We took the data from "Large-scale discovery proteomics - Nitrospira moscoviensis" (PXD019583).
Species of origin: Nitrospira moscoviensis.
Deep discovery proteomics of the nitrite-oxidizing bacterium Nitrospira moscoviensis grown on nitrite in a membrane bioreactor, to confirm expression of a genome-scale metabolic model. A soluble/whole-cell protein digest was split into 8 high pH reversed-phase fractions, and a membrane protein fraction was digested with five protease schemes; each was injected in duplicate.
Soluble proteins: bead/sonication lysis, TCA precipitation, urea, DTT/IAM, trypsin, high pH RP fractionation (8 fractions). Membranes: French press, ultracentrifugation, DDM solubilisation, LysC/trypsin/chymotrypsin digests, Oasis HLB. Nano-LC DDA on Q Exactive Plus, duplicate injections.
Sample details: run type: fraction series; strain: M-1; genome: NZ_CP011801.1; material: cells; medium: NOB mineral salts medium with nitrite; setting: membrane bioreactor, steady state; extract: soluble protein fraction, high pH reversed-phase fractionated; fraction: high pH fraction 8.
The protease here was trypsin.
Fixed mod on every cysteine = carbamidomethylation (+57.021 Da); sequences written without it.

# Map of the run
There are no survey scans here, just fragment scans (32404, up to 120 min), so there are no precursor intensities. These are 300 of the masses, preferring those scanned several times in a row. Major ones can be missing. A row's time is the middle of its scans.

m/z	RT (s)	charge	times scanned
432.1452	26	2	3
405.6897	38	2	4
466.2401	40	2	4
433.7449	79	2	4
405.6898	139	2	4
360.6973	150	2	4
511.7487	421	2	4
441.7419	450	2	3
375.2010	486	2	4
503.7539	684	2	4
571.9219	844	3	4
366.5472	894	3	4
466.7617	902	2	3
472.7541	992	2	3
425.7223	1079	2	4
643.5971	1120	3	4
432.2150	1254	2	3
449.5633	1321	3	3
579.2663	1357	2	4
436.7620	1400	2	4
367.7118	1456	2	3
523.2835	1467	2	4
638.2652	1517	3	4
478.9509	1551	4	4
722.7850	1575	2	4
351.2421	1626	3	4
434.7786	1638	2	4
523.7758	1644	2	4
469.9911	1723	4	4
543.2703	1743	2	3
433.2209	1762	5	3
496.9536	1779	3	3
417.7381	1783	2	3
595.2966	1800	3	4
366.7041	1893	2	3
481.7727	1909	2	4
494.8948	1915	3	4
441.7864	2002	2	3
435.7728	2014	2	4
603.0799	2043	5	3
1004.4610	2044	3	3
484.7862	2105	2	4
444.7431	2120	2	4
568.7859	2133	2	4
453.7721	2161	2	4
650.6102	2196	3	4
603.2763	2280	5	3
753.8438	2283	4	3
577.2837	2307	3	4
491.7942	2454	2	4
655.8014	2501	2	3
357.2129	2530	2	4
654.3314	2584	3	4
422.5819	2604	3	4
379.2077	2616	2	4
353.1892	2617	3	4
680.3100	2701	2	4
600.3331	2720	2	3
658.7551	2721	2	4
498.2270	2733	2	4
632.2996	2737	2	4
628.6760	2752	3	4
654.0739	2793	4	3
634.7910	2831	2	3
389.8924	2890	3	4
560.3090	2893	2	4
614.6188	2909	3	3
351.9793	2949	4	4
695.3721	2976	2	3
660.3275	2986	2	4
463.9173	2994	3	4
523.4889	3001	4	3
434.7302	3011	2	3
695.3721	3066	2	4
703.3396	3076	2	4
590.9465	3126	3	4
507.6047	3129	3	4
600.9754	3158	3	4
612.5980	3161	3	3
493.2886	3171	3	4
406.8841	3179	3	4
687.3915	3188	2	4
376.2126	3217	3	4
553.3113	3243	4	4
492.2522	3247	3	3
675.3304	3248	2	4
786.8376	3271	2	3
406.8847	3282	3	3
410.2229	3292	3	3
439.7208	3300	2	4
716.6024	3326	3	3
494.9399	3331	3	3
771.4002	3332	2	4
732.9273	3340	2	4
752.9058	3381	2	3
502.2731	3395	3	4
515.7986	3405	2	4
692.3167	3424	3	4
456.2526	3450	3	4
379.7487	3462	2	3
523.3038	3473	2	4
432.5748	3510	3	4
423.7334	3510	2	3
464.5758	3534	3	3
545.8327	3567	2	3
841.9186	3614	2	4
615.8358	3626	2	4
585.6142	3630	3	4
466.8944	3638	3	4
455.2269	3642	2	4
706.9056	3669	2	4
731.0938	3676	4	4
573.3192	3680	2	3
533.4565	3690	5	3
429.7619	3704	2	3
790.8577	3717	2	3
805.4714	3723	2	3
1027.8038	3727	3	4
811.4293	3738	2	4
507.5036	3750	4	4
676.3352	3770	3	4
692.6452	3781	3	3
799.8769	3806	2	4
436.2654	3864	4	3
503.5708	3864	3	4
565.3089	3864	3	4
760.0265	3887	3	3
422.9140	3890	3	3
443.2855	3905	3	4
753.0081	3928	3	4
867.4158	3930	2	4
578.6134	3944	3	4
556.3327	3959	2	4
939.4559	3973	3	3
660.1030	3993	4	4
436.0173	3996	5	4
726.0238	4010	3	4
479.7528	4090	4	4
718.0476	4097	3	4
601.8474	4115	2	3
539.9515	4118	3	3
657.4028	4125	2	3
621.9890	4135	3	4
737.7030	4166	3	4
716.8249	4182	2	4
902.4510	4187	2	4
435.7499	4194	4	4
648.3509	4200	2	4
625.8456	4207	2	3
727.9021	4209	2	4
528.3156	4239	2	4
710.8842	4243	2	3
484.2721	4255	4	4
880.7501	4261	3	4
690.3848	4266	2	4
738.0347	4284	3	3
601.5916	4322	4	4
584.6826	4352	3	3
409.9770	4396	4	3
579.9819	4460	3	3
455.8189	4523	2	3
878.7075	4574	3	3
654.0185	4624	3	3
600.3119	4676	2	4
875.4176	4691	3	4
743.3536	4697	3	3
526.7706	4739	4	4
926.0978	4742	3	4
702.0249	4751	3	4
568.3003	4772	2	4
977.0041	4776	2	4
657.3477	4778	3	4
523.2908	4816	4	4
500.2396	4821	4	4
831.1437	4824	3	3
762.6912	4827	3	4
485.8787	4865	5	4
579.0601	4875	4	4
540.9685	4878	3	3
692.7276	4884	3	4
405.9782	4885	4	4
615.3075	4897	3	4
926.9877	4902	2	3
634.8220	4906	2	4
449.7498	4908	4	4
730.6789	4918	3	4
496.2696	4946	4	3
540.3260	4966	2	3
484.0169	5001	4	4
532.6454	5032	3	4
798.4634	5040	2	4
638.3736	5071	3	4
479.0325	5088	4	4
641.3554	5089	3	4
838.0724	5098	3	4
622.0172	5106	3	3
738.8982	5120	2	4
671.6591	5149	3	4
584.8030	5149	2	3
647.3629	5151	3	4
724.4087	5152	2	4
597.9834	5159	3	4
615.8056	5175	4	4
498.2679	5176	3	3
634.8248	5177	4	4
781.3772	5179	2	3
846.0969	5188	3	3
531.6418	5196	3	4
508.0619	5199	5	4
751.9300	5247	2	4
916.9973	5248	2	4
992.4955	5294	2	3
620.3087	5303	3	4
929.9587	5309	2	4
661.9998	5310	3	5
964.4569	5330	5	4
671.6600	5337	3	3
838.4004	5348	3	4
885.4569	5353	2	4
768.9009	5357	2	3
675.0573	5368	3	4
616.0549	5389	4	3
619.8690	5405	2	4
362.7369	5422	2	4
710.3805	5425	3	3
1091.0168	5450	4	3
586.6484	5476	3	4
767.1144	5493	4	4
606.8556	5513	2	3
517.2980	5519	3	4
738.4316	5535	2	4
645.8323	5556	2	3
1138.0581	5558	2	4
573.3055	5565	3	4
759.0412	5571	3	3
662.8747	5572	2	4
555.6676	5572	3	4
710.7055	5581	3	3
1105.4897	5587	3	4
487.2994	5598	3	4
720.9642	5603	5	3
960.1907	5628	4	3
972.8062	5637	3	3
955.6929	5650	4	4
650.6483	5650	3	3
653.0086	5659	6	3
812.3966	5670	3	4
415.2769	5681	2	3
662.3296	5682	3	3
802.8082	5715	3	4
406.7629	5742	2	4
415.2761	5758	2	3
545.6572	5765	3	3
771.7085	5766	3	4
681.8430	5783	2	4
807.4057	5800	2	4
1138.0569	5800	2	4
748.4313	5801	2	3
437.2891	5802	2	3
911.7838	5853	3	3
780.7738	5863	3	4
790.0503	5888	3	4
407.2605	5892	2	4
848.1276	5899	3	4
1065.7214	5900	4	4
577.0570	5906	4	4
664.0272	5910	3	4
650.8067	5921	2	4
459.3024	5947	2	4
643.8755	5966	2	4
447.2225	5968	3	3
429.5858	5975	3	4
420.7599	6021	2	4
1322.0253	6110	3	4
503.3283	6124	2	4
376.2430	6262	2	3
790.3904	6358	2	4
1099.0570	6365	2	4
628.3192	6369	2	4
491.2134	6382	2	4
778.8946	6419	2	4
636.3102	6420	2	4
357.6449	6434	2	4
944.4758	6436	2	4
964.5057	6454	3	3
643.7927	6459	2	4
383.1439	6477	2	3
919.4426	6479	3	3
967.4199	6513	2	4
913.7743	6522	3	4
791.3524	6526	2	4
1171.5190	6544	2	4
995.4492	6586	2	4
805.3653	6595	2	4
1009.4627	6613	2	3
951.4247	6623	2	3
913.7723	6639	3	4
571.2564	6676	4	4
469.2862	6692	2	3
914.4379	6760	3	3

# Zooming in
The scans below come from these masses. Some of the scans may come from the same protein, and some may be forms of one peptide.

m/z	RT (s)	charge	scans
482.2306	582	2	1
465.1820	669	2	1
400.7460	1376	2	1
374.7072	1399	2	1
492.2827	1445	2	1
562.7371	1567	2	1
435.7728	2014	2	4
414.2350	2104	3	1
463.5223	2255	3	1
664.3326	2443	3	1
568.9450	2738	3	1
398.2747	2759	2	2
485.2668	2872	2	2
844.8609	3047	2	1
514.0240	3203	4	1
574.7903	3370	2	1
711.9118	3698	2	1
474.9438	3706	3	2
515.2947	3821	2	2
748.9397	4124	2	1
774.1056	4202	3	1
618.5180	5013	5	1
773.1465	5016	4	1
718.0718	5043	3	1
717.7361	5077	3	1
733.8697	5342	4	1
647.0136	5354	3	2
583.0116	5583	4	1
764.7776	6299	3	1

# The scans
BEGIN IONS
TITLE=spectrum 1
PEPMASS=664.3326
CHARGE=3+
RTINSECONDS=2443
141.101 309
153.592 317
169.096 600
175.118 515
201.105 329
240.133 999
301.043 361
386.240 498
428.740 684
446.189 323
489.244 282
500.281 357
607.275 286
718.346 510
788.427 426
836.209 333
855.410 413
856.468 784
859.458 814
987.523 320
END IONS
Assignment: GTKVDGIYDADPMKNPAAK, about even
Protein: Uridylate kinase (pyrH, A0A0K2GB29), if the peptide is right
Matched peaks: 240.133 (internal-PAA) | 386.240 (b4) | 428.740 (y8(2+)) | 500.281 (y5) | 856.468 (y8)

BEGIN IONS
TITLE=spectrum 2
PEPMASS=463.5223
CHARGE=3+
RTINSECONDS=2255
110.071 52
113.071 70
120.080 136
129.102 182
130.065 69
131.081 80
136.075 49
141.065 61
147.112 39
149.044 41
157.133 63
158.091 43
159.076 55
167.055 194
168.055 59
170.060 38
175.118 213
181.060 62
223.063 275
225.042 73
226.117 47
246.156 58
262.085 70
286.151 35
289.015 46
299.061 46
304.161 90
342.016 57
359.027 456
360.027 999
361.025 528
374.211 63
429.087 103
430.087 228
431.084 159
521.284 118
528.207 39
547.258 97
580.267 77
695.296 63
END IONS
Assignment: unidentified

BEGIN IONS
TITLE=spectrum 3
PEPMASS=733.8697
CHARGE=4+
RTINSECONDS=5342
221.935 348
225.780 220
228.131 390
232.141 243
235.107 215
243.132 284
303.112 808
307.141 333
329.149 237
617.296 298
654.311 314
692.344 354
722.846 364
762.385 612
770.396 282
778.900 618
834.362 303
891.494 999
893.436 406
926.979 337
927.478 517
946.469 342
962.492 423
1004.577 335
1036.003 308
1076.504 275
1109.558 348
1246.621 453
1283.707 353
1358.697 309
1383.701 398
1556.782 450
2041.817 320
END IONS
Assignment: AQESGFSIGTTGSVLIHHFGMVTQDAIK as its M+1 isotope, about even
Protein: Glycosyl transferase family 2 (NITMOv2_3513, A0A0K2GG31), if the peptide is right
Matched peaks: 329.149 (b3) | 692.344 (y12(2+)) | 926.979 (y17(2+)) | 927.478 (y17(2+)+i) | 962.492 (y9) | 1109.558 (y10) | 1246.621 (y11) | 1383.701 (y12)

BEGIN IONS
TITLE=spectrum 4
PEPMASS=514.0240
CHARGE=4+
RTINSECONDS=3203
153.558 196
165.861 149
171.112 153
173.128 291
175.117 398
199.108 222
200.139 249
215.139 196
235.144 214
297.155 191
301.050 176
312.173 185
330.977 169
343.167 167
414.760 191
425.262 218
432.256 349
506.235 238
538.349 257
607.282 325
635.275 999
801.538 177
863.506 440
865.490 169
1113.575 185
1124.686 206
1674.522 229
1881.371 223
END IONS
Assignment: REGYELQVSQPEVILHR, almost certain
Protein: Large ribosomal subunit assembly factor BipA (bipA, A0A0K2GJ89)
Matched peaks: 175.117 (y1) | 312.173 (y2) | 343.167 (b3) | 425.262 (y3) | 432.256 (y7(2+)) | 506.235 (b4) | 538.349 (y4) | 607.282 (a5) | 635.275 (b5) | 863.506 (y7)

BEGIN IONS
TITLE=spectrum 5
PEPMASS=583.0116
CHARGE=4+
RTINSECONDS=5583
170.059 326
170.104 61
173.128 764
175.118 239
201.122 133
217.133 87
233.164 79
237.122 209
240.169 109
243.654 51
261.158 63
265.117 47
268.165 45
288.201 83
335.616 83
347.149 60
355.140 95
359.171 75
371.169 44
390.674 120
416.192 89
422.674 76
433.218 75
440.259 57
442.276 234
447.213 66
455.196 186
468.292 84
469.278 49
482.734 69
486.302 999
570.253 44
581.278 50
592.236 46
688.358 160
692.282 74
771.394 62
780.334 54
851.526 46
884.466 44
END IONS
Assignment: unassigned

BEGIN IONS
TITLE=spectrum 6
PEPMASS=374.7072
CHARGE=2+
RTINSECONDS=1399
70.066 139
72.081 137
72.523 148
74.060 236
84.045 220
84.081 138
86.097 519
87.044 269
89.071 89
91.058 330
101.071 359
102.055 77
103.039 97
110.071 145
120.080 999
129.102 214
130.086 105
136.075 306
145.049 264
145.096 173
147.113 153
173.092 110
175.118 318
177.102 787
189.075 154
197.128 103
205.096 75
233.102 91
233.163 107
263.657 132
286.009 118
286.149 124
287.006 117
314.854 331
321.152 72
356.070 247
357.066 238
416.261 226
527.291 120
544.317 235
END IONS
Assignment: GFQVAAR, more likely than not
Protein: Probable peptidoglycan glycosyltransferase FtsW (ftsW, A0A0K2G8X2), if the peptide is right
Matched peaks: 72.081 (V immonium) | 84.045 (Q-NH3 immonium) | 101.071 (Q immonium) | 120.080 (F immonium) | 175.118 (y1) | 177.102 (a2) | 205.096 (b2) | 416.261 (y4) | 527.291 (y5-NH3) | 544.317 (y5)

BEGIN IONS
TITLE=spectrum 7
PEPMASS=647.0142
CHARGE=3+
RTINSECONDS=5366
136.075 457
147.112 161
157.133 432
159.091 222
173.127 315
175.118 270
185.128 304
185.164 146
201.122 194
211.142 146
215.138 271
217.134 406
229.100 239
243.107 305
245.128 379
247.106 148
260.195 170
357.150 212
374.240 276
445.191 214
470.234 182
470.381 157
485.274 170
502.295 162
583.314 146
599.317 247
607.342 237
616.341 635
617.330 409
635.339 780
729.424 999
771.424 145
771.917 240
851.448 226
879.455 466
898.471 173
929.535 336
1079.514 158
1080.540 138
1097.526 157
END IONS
Assignment: KYTEIPFMSILNQNLK, almost certain
Protein: Uridylate kinase (pyrH, A0A0K2GB29)
Matched peaks: 136.075 (Y immonium) | 147.112 (y1) | 173.127 (internal-SI-CO) | 201.122 (internal-SI) | 211.142 (internal-IP) | 217.134 (internal-PF-CO) | 243.107 (internal-NQ) | 245.128 (internal-PF) | 260.195 (y2) | 357.150 (internal-NQN) | 374.240 (y3) | 470.234 (internal-LNQN) | 485.274 (y4-NH3) | 502.295 (y4) | 599.317 (y5-NH3) | 607.342 (a5) | 616.341 (y5) | 617.330 (b5-H2O) | 635.339 (b5) | 729.424 (y6) | 879.455 (b7) | 929.535 (y8) | 1079.514 (b9-H2O) | 1097.526 (b9)

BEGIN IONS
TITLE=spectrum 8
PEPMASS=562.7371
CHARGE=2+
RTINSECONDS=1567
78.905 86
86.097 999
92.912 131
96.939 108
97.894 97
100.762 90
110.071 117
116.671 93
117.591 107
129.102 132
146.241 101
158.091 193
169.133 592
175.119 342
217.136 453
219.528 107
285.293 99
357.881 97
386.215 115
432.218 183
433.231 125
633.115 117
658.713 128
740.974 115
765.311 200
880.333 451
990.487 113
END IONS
Assignment: IMDSMDQER, almost certain
Protein: Large ribosomal subunit assembly factor BipA (bipA, A0A0K2GJ89)
Matched peaks: 86.097 (L/I immonium) | 158.091 (y1-NH3) | 175.119 (y1) | 217.136 (a2) | 432.218 (y3) | 765.311 (y6) | 880.333 (y7)

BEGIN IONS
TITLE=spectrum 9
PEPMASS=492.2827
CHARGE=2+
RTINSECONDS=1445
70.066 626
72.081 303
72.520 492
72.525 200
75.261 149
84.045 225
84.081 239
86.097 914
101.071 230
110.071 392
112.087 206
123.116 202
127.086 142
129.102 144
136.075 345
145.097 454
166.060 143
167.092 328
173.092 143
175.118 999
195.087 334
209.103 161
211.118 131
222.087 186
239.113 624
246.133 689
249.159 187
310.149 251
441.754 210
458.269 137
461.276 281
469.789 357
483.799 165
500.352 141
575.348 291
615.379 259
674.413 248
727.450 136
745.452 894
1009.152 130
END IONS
Assignment: THAVSLSLR, almost certain
Protein: PDZ domain-containing protein (NITMOv2_3593, A0A0K2GGA6)
Matched peaks: 72.081 (V immonium) | 86.097 (L/I immonium) | 110.071 (H immonium) | 112.087 (R-NH3 immonium) | 175.118 (y1) | 209.103 (internal-HA) | 211.118 (a2) | 239.113 (b2) | 310.149 (b3) | 441.754 (y8(2+)) | 575.348 (y5) | 674.413 (y6) | 727.450 (y7-H2O) | 745.452 (y7)

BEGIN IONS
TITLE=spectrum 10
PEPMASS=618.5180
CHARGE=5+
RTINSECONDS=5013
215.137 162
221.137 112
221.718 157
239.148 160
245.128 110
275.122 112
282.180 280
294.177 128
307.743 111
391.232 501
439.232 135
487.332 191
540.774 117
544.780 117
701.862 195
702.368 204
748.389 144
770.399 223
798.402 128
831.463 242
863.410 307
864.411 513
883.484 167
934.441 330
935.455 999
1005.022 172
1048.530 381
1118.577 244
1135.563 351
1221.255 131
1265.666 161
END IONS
Assignment: AQESGFSIGTTGSVLIHHFGMVTQDAIKR as its M+1 isotope, highly likely
Protein: Glycosyl transferase family 2 (NITMOv2_3513, A0A0K2GG31)
Matched peaks: 487.332 (y4) | 701.862 (y12(2+)) | 702.368 (y12(2+)+i) | 770.399 (y13(2+)) | 831.463 (y7) | 883.484 (y15(2+)) | 1005.022 (y18(2+)) | 1118.577 (y10) | 1265.666 (y11)

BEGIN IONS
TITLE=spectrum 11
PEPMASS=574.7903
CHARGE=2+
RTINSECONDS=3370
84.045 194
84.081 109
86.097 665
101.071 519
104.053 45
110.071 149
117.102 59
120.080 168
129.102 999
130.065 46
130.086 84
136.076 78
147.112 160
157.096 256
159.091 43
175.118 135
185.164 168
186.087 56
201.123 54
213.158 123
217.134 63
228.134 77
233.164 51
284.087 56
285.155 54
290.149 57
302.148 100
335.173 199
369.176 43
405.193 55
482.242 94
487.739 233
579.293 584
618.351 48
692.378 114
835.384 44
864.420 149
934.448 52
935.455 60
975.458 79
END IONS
Assignment: GVQGDLPFGMK, almost certain
Protein: Nuclear transport factor 2 family protein (NITMOv2_4187, A0A0K2GIX1)
Matched peaks: 84.045 (Q-NH3 immonium) | 84.081 (K-NH3 immonium) | 86.097 (L/I immonium) | 101.071 (Q immonium) | 104.053 (M immonium) | 120.080 (F immonium) | 129.102 (a2) | 130.086 (y1-NH3) | 147.112 (y1) | 157.096 (b2) | 186.087 (internal-QG) | 228.134 (internal-VQ) | 285.155 (b3) | 290.149 (y5(2+)) | 302.148 (internal-PFG) | 335.173 (y3) | 482.242 (y4) | 487.739 (y9-H2O(2+)) | 579.293 (y5) | 692.378 (y6) | 864.420 (y8) | 975.458 (y9-NH3)

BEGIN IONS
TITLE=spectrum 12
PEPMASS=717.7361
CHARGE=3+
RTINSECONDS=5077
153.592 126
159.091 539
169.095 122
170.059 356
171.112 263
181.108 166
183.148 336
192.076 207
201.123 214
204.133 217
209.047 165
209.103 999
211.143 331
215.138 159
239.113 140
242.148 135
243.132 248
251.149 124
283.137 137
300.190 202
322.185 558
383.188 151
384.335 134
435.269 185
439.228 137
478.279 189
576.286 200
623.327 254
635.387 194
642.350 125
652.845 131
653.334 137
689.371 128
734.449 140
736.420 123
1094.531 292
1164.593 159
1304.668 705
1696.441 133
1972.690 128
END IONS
Assignment: AHLISLVIPLYNQLHYTR, almost certain
Protein: Glycosyl transferase family 2 (NITMOv2_3513, A0A0K2GG31)
Matched peaks: 181.108 (a2) | 183.148 (internal-IP-CO) | 201.123 (internal-IS) | 209.103 (b2) | 211.143 (internal-IP) | 242.148 (internal-QL) | 251.149 (internal-HL) | 300.190 (internal-SLV) | 322.185 (b3) | 435.269 (b4) | 439.228 (y3) | 576.286 (y4) | 635.387 (b6) | 652.845 (y10(2+)) | 689.371 (y5) | 734.449 (b7) | 1094.531 (y8) | 1304.668 (y10)

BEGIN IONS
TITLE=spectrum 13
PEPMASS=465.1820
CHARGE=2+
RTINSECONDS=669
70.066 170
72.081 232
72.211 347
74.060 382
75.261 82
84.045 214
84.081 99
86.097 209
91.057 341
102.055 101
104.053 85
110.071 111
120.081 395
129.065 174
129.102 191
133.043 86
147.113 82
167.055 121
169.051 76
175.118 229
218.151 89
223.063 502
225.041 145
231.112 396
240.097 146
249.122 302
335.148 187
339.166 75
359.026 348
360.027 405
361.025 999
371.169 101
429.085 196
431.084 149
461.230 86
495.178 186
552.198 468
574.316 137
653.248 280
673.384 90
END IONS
Assignment: EFTGCCR, almost certain
Protein: Glycosyl transferase family 2 (NITMOv2_3513, A0A0K2GG31)
Matched peaks: 74.060 (T immonium) | 84.045 (E-H2O immonium) | 102.055 (a1) | 120.081 (F immonium) | 133.043 (C(cam) immonium) | 175.118 (y1) | 249.122 (a2) | 335.148 (y2) | 495.178 (y3) | 552.198 (y4) | 653.248 (y5)

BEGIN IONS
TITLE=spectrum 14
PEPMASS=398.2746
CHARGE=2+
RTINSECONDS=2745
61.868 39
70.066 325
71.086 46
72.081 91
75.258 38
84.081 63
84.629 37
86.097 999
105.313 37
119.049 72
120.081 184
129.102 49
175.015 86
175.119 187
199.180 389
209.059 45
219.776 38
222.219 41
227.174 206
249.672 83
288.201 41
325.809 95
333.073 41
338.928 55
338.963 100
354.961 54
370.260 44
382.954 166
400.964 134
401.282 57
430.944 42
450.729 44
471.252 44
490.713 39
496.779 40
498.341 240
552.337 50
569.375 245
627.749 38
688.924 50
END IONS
Assignment: LLAPLIR, highly likely
Protein: Antitoxin (NITMOv2_1541, A0A0K2GAH6)
Matched peaks: 70.066 (P immonium) | 86.097 (L/I immonium) | 175.119 (y1) | 199.180 (a2) | 227.174 (b2) | 249.672 (y4(2+)) | 288.201 (y2) | 401.282 (y3) | 498.341 (y4) | 552.337 (y5-NH3) | 569.375 (y5)

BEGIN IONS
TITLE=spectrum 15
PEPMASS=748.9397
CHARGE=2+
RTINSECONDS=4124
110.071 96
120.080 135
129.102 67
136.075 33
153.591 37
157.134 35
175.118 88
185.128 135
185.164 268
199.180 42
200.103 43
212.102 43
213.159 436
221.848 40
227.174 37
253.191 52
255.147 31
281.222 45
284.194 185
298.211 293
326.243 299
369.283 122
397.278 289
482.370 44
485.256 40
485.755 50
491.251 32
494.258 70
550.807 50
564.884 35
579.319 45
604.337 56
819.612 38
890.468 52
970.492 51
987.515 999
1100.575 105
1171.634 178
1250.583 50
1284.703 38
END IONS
Assignment: IVIALPNTALSASAR, almost certain
Protein: N-acetylmuramoyl-L-alanine amidase (NITMOv2_3464, A0A0K2GFY4)
Matched peaks: 157.134 (internal-IA-CO) | 175.118 (y1) | 185.128 (internal-IA) | 185.164 (a2) | 212.102 (internal-PN) | 213.159 (b2) | 284.194 (internal-VIA) | 298.211 (internal-IAL) | 326.243 (b3) | 369.283 (a4) | 397.278 (b4) | 485.256 (y10-H2O(2+)) | 485.755 (y10-NH3(2+)) | 491.251 (y5) | 494.258 (y10(2+)) | 550.807 (y11(2+)) | 604.337 (y6) | 890.468 (y9) | 970.492 (y10-NH3) | 987.515 (y10) | 1171.634 (y12) | 1284.703 (y13)

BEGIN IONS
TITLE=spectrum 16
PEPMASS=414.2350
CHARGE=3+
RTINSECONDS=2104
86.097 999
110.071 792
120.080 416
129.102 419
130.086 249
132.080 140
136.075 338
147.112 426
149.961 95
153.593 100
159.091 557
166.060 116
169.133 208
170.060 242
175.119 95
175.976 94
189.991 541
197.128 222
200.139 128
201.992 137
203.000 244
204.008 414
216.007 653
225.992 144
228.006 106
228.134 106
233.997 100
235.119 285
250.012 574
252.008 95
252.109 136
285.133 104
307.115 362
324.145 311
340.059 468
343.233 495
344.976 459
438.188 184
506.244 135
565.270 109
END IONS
Assignment: WHNLLPHPVK, highly likely
Protein: EfeO-type cupredoxin-like domain-containing protein (NITMOv2_4044, A0A0K2GHJ8)
Matched peaks: 86.097 (L/I immonium) | 110.071 (H immonium) | 129.102 (y1-H2O) | 130.086 (y1-NH3) | 147.112 (y1) | 159.091 (W immonium) | 324.145 (b2) | 343.233 (y3) | 438.188 (b3)

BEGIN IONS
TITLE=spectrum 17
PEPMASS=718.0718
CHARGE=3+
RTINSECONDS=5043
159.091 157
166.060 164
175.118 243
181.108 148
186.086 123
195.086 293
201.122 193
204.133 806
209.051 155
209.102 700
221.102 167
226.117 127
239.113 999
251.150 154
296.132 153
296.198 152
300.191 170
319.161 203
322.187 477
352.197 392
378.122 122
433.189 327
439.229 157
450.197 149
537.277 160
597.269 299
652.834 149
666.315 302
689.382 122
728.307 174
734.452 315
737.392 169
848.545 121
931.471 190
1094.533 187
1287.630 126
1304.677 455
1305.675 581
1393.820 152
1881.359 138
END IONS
Assignment: AHLISLVIPLYNQLHYTR as its M+1 isotope, almost certain
Protein: Glycosyl transferase family 2 (NITMOv2_3513, A0A0K2GG31)
Matched peaks: 175.118 (y1) | 181.108 (a2) | 209.102 (b2) | 300.191 (internal-SLV) | 322.187 (b3) | 439.229 (y3) | 652.834 (y10(2+)) | 734.452 (b7) | 931.471 (y7) | 1094.533 (y8) | 1287.630 (y10-NH3) | 1304.677 (y10) | 1305.675 (y10+i)

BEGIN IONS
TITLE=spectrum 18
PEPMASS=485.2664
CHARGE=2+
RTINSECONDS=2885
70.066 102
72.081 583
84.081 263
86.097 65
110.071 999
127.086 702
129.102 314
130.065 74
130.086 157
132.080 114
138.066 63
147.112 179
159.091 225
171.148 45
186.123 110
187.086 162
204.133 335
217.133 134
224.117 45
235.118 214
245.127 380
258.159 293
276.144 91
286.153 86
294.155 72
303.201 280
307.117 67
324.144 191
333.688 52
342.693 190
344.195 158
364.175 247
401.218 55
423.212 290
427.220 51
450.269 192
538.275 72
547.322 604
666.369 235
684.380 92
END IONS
Assignment: WVKQSHGK, highly likely
Matched peaks: 72.081 (V immonium) | 84.081 (K-NH3 immonium) | 110.071 (H immonium) | 129.102 (y1-H2O) | 130.086 (y1-NH3) | 147.112 (y1) | 159.091 (W immonium) | 186.123 (y2-H2O) | 204.133 (y2) | 258.159 (a2) | 286.153 (b2) | 333.688 (y6-H2O(2+)) | 342.693 (y6(2+)) | 538.275 (y5-H2O) | 666.369 (y6-H2O) | 684.380 (y6)

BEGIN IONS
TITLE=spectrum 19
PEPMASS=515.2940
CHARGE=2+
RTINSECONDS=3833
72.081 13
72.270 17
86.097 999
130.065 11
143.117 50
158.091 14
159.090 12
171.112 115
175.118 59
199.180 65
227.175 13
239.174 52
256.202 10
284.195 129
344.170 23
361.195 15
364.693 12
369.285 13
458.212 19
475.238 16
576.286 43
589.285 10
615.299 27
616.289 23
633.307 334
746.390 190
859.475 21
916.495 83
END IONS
Assignment: LGLLGTNWR, almost certain
Protein: EfeO-type cupredoxin-like domain-containing protein (NITMOv2_4044, A0A0K2GHJ8)
Matched peaks: 86.097 (L/I immonium) | 143.117 (a2) | 158.091 (y1-NH3) | 159.090 (W immonium) | 171.112 (b2) | 175.118 (y1) | 199.180 (internal-LL-CO) | 227.175 (internal-LL) | 256.202 (a3) | 284.195 (b3) | 344.170 (y2-NH3) | 361.195 (y2) | 364.693 (y6-H2O(2+)) | 458.212 (y3-NH3) | 475.238 (y3) | 576.286 (y4) | 615.299 (y5-H2O) | 633.307 (y5) | 746.390 (y6) | 859.475 (y7) | 916.495 (y8)

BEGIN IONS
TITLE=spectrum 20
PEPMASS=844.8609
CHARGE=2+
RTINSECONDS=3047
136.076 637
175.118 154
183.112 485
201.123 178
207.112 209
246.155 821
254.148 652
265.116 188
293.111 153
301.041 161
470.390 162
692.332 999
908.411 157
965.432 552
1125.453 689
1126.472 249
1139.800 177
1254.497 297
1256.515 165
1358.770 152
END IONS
Assignment: LSAYECGSEPFSDAR, almost certain
Protein: NADH-quinone oxidoreductase subunit A (nuoA, A0A0K2G7L9)
Matched peaks: 136.076 (Y immonium) | 175.118 (y1) | 183.112 (b2-H2O) | 201.123 (b2) | 246.155 (y2) | 254.148 (b3-H2O) | 265.116 (internal-YE-CO) | 293.111 (internal-YE) | 692.332 (y6) | 908.411 (y8) | 965.432 (y9) | 1125.453 (y10) | 1254.497 (y11)

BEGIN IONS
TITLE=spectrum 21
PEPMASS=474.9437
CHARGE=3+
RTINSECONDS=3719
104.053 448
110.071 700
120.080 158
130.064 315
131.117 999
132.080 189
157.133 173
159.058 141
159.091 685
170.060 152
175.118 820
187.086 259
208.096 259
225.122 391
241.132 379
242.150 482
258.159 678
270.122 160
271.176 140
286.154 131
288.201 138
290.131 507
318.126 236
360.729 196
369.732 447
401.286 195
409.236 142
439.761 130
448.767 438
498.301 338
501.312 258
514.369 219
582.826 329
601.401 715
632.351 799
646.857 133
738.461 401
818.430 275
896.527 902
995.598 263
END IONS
Assignment: LQWVGTHSILLR, almost certain
Protein: Nuclear transport factor 2 family protein (NITMOv2_4187, A0A0K2GIX1)
Matched peaks: 110.071 (H immonium) | 159.091 (W immonium) | 175.118 (y1) | 225.122 (b2-NH3) | 242.150 (b2) | 258.159 (internal-WV-CO) | 271.176 (y2-NH3) | 286.154 (internal-WV) | 288.201 (y2) | 360.729 (y6-H2O(2+)) | 369.732 (y6(2+)) | 401.286 (y3) | 439.761 (y8-H2O(2+)) | 448.767 (y8(2+)) | 498.301 (y9(2+)) | 514.369 (y4) | 582.826 (y10-NH3(2+)) | 601.401 (y5) | 646.857 (y11-NH3(2+)) | 738.461 (y6) | 896.527 (y8) | 995.598 (y9)

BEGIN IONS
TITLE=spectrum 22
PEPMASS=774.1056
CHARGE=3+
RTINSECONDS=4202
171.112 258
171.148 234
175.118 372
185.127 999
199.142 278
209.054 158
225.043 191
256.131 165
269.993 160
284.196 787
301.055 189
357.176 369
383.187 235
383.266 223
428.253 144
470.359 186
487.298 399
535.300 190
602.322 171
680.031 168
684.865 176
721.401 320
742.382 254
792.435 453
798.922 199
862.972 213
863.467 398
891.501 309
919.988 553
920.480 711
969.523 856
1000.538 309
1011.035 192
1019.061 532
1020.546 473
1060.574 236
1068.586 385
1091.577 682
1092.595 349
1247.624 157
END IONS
Assignment: AIVVVNKIDRPDAVIDDVVNR, highly likely
Protein: Large ribosomal subunit assembly factor BipA (bipA, A0A0K2GJ89)
Matched peaks: 171.112 (internal-AV) | 171.148 (internal-VV-CO) | 175.118 (y1) | 185.127 (b2) | 199.142 (internal-VV) | 284.196 (b3) | 383.266 (b4) | 487.298 (y4) | 602.322 (y5) | 684.865 (y12(2+)) | 742.382 (y13(2+)) | 798.922 (y14(2+)) | 862.972 (y15(2+)) | 863.467 (y15(2+)+i) | 919.988 (y16(2+)) | 969.523 (y17(2+)) | 1000.538 (y9) | 1019.061 (y18(2+)) | 1068.586 (y19(2+))

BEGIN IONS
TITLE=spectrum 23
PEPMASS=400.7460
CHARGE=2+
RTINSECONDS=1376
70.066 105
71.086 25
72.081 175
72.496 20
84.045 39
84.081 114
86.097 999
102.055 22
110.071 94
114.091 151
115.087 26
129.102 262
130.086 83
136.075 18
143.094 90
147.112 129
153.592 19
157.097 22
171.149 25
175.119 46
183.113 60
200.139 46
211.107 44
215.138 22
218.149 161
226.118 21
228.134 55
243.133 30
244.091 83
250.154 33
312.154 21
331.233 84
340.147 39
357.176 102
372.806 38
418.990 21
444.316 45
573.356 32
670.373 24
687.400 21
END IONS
Assignment: LNEILAK, almost certain
Protein: ATP-dependent Clp protease proteolytic subunit (clpP, A0A0K2G6Z7)
Matched peaks: 84.045 (E-H2O immonium) | 84.081 (K-NH3 immonium) | 86.097 (L/I immonium) | 102.055 (E immonium) | 129.102 (y1-H2O) | 130.086 (y1-NH3) | 147.112 (y1) | 200.139 (a2) | 211.107 (b2-NH3) | 215.138 (internal-EI-CO) | 218.149 (y2) | 228.134 (b2) | 243.133 (internal-EI) | 244.091 (internal-NE) | 331.233 (y3) | 340.147 (b3-NH3) | 357.176 (b3) | 444.316 (y4) | 573.356 (y5) | 670.373 (y6-NH3) | 687.400 (y6)

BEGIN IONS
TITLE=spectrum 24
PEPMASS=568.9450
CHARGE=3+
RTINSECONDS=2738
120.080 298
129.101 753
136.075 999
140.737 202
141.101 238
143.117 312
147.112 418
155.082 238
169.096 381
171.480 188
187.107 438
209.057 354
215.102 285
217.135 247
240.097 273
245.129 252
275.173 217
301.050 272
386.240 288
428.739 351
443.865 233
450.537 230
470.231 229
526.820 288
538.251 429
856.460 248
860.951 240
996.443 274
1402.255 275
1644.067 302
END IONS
Assignment: VDGIYDADPMKNPAAK, highly likely
Protein: Uridylate kinase (pyrH, A0A0K2GB29)
Matched peaks: 129.101 (y1-H2O) | 136.075 (Y immonium) | 147.112 (y1) | 187.107 (a2) | 215.102 (b2) | 386.240 (y4) | 428.739 (y8(2+)) | 856.460 (y8)

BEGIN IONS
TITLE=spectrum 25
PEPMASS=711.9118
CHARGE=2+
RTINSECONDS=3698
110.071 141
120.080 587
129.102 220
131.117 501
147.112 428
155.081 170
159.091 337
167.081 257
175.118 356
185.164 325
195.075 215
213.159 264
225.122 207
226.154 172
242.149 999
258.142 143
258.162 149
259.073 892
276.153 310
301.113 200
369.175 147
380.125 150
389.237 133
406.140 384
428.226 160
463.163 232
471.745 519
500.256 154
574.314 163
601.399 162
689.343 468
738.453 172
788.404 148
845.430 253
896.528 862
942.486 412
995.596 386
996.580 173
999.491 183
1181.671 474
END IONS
Same neutral mass as scan 21, in a different charge state and at about the same time. Shared peaks include scan 21's b2, y1, y5, y6, y8 and y9.
Assignment: LQWVGTHSILLR, almost certain
Protein: Nuclear transport factor 2 family protein (NITMOv2_4187, A0A0K2GIX1)
Matched peaks: 110.071 (H immonium) | 159.091 (W immonium) | 175.118 (y1) | 225.122 (b2-NH3) | 242.149 (b2) | 258.142 (internal-VGT) | 428.226 (b3) | 601.399 (y5) | 738.453 (y6) | 896.528 (y8) | 995.596 (y9) | 1181.671 (y10)
Probable second peptide in the scan: QM[+15.9949]FGPGVDNAIEK, 2+, precursor 711.34. Ions: 147.112 (y1) | 276.153 (y2) | 389.237 (y3) | 574.314 (y5) | 689.343 (y6) | 845.430 (y8) | 942.486 (y9)

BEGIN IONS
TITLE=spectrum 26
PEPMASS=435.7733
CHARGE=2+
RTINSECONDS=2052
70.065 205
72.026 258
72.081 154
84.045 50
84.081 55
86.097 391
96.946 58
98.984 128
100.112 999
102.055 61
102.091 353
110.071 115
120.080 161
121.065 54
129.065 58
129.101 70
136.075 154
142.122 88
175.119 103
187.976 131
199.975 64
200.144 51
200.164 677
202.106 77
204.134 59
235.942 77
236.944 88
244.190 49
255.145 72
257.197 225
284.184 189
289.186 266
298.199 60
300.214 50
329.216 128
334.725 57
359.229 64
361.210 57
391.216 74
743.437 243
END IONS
Assignment: no confident match

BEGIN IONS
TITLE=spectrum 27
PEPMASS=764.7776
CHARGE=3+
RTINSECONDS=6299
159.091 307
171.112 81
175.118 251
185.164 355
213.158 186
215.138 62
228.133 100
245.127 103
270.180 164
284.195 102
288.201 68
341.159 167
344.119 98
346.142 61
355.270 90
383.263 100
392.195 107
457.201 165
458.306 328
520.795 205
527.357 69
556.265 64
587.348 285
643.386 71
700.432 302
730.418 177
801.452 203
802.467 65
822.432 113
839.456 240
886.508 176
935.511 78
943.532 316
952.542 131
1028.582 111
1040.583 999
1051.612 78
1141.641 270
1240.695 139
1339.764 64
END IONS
Assignment: VIGILNNDIVVTPGWLEGLLR as its M+1 isotope, almost certain
Protein: Glycosyl transferase family 2 (NITMOv2_3513, A0A0K2GG31)
Matched peaks: 159.091 (W immonium) | 171.112 (internal-IG) | 175.118 (y1) | 185.164 (a2) | 213.158 (b2) | 228.133 (internal-LN) | 270.180 (b3) | 284.195 (internal-IGI) | 288.201 (y2) | 341.159 (internal-PGW) | 344.119 (internal-NND) | 355.270 (a4) | 383.263 (b4) | 457.201 (internal-LNND) | 458.306 (y4) | 520.795 (y9(2+)) | 587.348 (y5) | 700.432 (y6) | 822.432 (b8-NH3) | 839.456 (b8) | 886.508 (y7) | 935.511 (b9-NH3) | 943.532 (y8) | 952.542 (b9) | 1040.583 (y9) | 1051.612 (b10) | 1240.695 (y11) | 1339.764 (y12)

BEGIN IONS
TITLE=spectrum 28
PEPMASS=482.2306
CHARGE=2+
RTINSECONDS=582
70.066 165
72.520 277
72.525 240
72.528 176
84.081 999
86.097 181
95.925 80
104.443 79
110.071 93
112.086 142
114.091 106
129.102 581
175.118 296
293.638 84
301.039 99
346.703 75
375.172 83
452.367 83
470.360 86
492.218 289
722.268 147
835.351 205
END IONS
Assignment: KIDDMGER, almost certain
Protein: Large ribosomal subunit assembly factor BipA (bipA, A0A0K2GJ89)
Matched peaks: 84.081 (K-NH3 immonium) | 86.097 (L/I immonium) | 112.086 (R-NH3 immonium) | 175.118 (y1) | 492.218 (y4) | 722.268 (y6) | 835.351 (y7)

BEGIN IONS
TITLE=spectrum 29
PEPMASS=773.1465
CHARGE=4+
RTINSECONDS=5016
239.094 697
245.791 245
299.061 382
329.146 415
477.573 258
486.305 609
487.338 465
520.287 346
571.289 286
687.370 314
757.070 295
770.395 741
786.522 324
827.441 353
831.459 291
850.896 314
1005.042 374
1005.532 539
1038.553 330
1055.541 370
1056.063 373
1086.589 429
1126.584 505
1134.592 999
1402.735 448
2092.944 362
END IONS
Assignment: AQESGFSIGTTGSVLIHHFGMVTQDAIKR as its M+2 isotope, highly likely
Protein: Glycosyl transferase family 2 (NITMOv2_3513, A0A0K2GG31)
Matched peaks: 329.146 (b3) | 487.338 (y4) | 770.395 (y13(2+)) | 831.459 (y7) | 1005.042 (y18(2+)) | 1134.592 (y21(2+)) | 1402.735 (y12)

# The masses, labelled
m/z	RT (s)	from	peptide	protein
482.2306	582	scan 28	KIDDMGER	bipA
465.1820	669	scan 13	EFTGCCR	Glycosyl transferase family 2 (A0A0K2GG31)
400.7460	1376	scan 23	LNEILAK	clpP
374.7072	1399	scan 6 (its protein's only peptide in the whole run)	GFQVAAR (uncertain)	ftsW, if the peptide is right (rests on one peptide)
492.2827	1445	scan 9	THAVSLSLR	PDZ domain-containing protein (A0A0K2GGA6)
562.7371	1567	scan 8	IMDSMDQER	bipA
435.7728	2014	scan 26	not assigned	-
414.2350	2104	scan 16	WHNLLPHPVK	EfeO-type cupredoxin-like domain-containing protein (A0A0K2GHJ8)
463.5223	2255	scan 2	not assigned	-
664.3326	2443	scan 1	GTKVDGIYDADPMKNPAAK (uncertain)	pyrH, if the peptide is right
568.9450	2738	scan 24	VDGIYDADPMKNPAAK	pyrH
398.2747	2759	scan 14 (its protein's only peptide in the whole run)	LLAPLIR	Antitoxin (A0A0K2GAH6) (rests on one peptide)
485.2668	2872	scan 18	WVKQSHGK	-
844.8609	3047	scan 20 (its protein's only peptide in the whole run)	LSAYECGSEPFSDAR	nuoA (rests on one peptide)
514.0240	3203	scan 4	REGYELQVSQPEVILHR	bipA
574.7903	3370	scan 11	GVQGDLPFGMK	Nuclear transport factor 2 family protein (A0A0K2GIX1)
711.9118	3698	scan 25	LQWVGTHSILLR	Nuclear transport factor 2 family protein (A0A0K2GIX1)
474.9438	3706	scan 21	LQWVGTHSILLR	Nuclear transport factor 2 family protein (A0A0K2GIX1)
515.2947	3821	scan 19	LGLLGTNWR	EfeO-type cupredoxin-like domain-containing protein (A0A0K2GHJ8)
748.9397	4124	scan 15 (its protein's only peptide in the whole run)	IVIALPNTALSASAR	N-acetylmuramoyl-L-alanine amidase (A0A0K2GFY4) (rests on one peptide)
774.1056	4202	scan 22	AIVVVNKIDRPDAVIDDVVNR	bipA
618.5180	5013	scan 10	AQESGFSIGTTGSVLIHHFGMVTQDAIKR as its M+1 isotope	Glycosyl transferase family 2 (A0A0K2GG31)
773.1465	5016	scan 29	AQESGFSIGTTGSVLIHHFGMVTQDAIKR as its M+2 isotope	Glycosyl transferase family 2 (A0A0K2GG31)
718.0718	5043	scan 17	AHLISLVIPLYNQLHYTR as its M+1 isotope	Glycosyl transferase family 2 (A0A0K2GG31)
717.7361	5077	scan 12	AHLISLVIPLYNQLHYTR	Glycosyl transferase family 2 (A0A0K2GG31)
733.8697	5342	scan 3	AQESGFSIGTTGSVLIHHFGMVTQDAIK as its M+1 isotope (uncertain)	Glycosyl transferase family 2 (A0A0K2GG31), if the peptide is right
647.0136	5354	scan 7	KYTEIPFMSILNQNLK	pyrH
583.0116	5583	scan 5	not assigned	-
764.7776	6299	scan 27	VIGILNNDIVVTPGWLEGLLR as its M+1 isotope	Glycosyl transferase family 2 (A0A0K2GG31)

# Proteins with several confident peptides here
- Scans 4, 8, 22 and 28: 4 peptides of Large ribosomal subunit assembly factor BipA (bipA, A0A0K2GJ89). These scans cover residues 43-59, 132-152 and 384-400 of its 618 residues.
- Scans 7 and 24: 2 peptides of Uridylate kinase (pyrH, A0A0K2GB29). These scans cover residues 164-195 of its 241 residues. Scan 1 may belong here too.
- Scans 10, 12, 13, 17, 27 and 29: 4 peptides of Glycosyl transferase family 2 (NITMOv2_3513, A0A0K2GG31). These scans cover residues 5-22, 84-104, 133-139 and 182-210 of its 267 residues. Scan 3 may belong here too.
- Scans 11, 21 and 25: 2 peptides of Nuclear transport factor 2 family protein (NITMOv2_4187, A0A0K2GIX1). These scans cover residues 134-156 of its 172 residues.
- Scans 16 and 19: 2 peptides of EfeO-type cupredoxin-like domain-containing protein (NITMOv2_4044, A0A0K2GHJ8). These scans cover residues 57-75 of its 136 residues.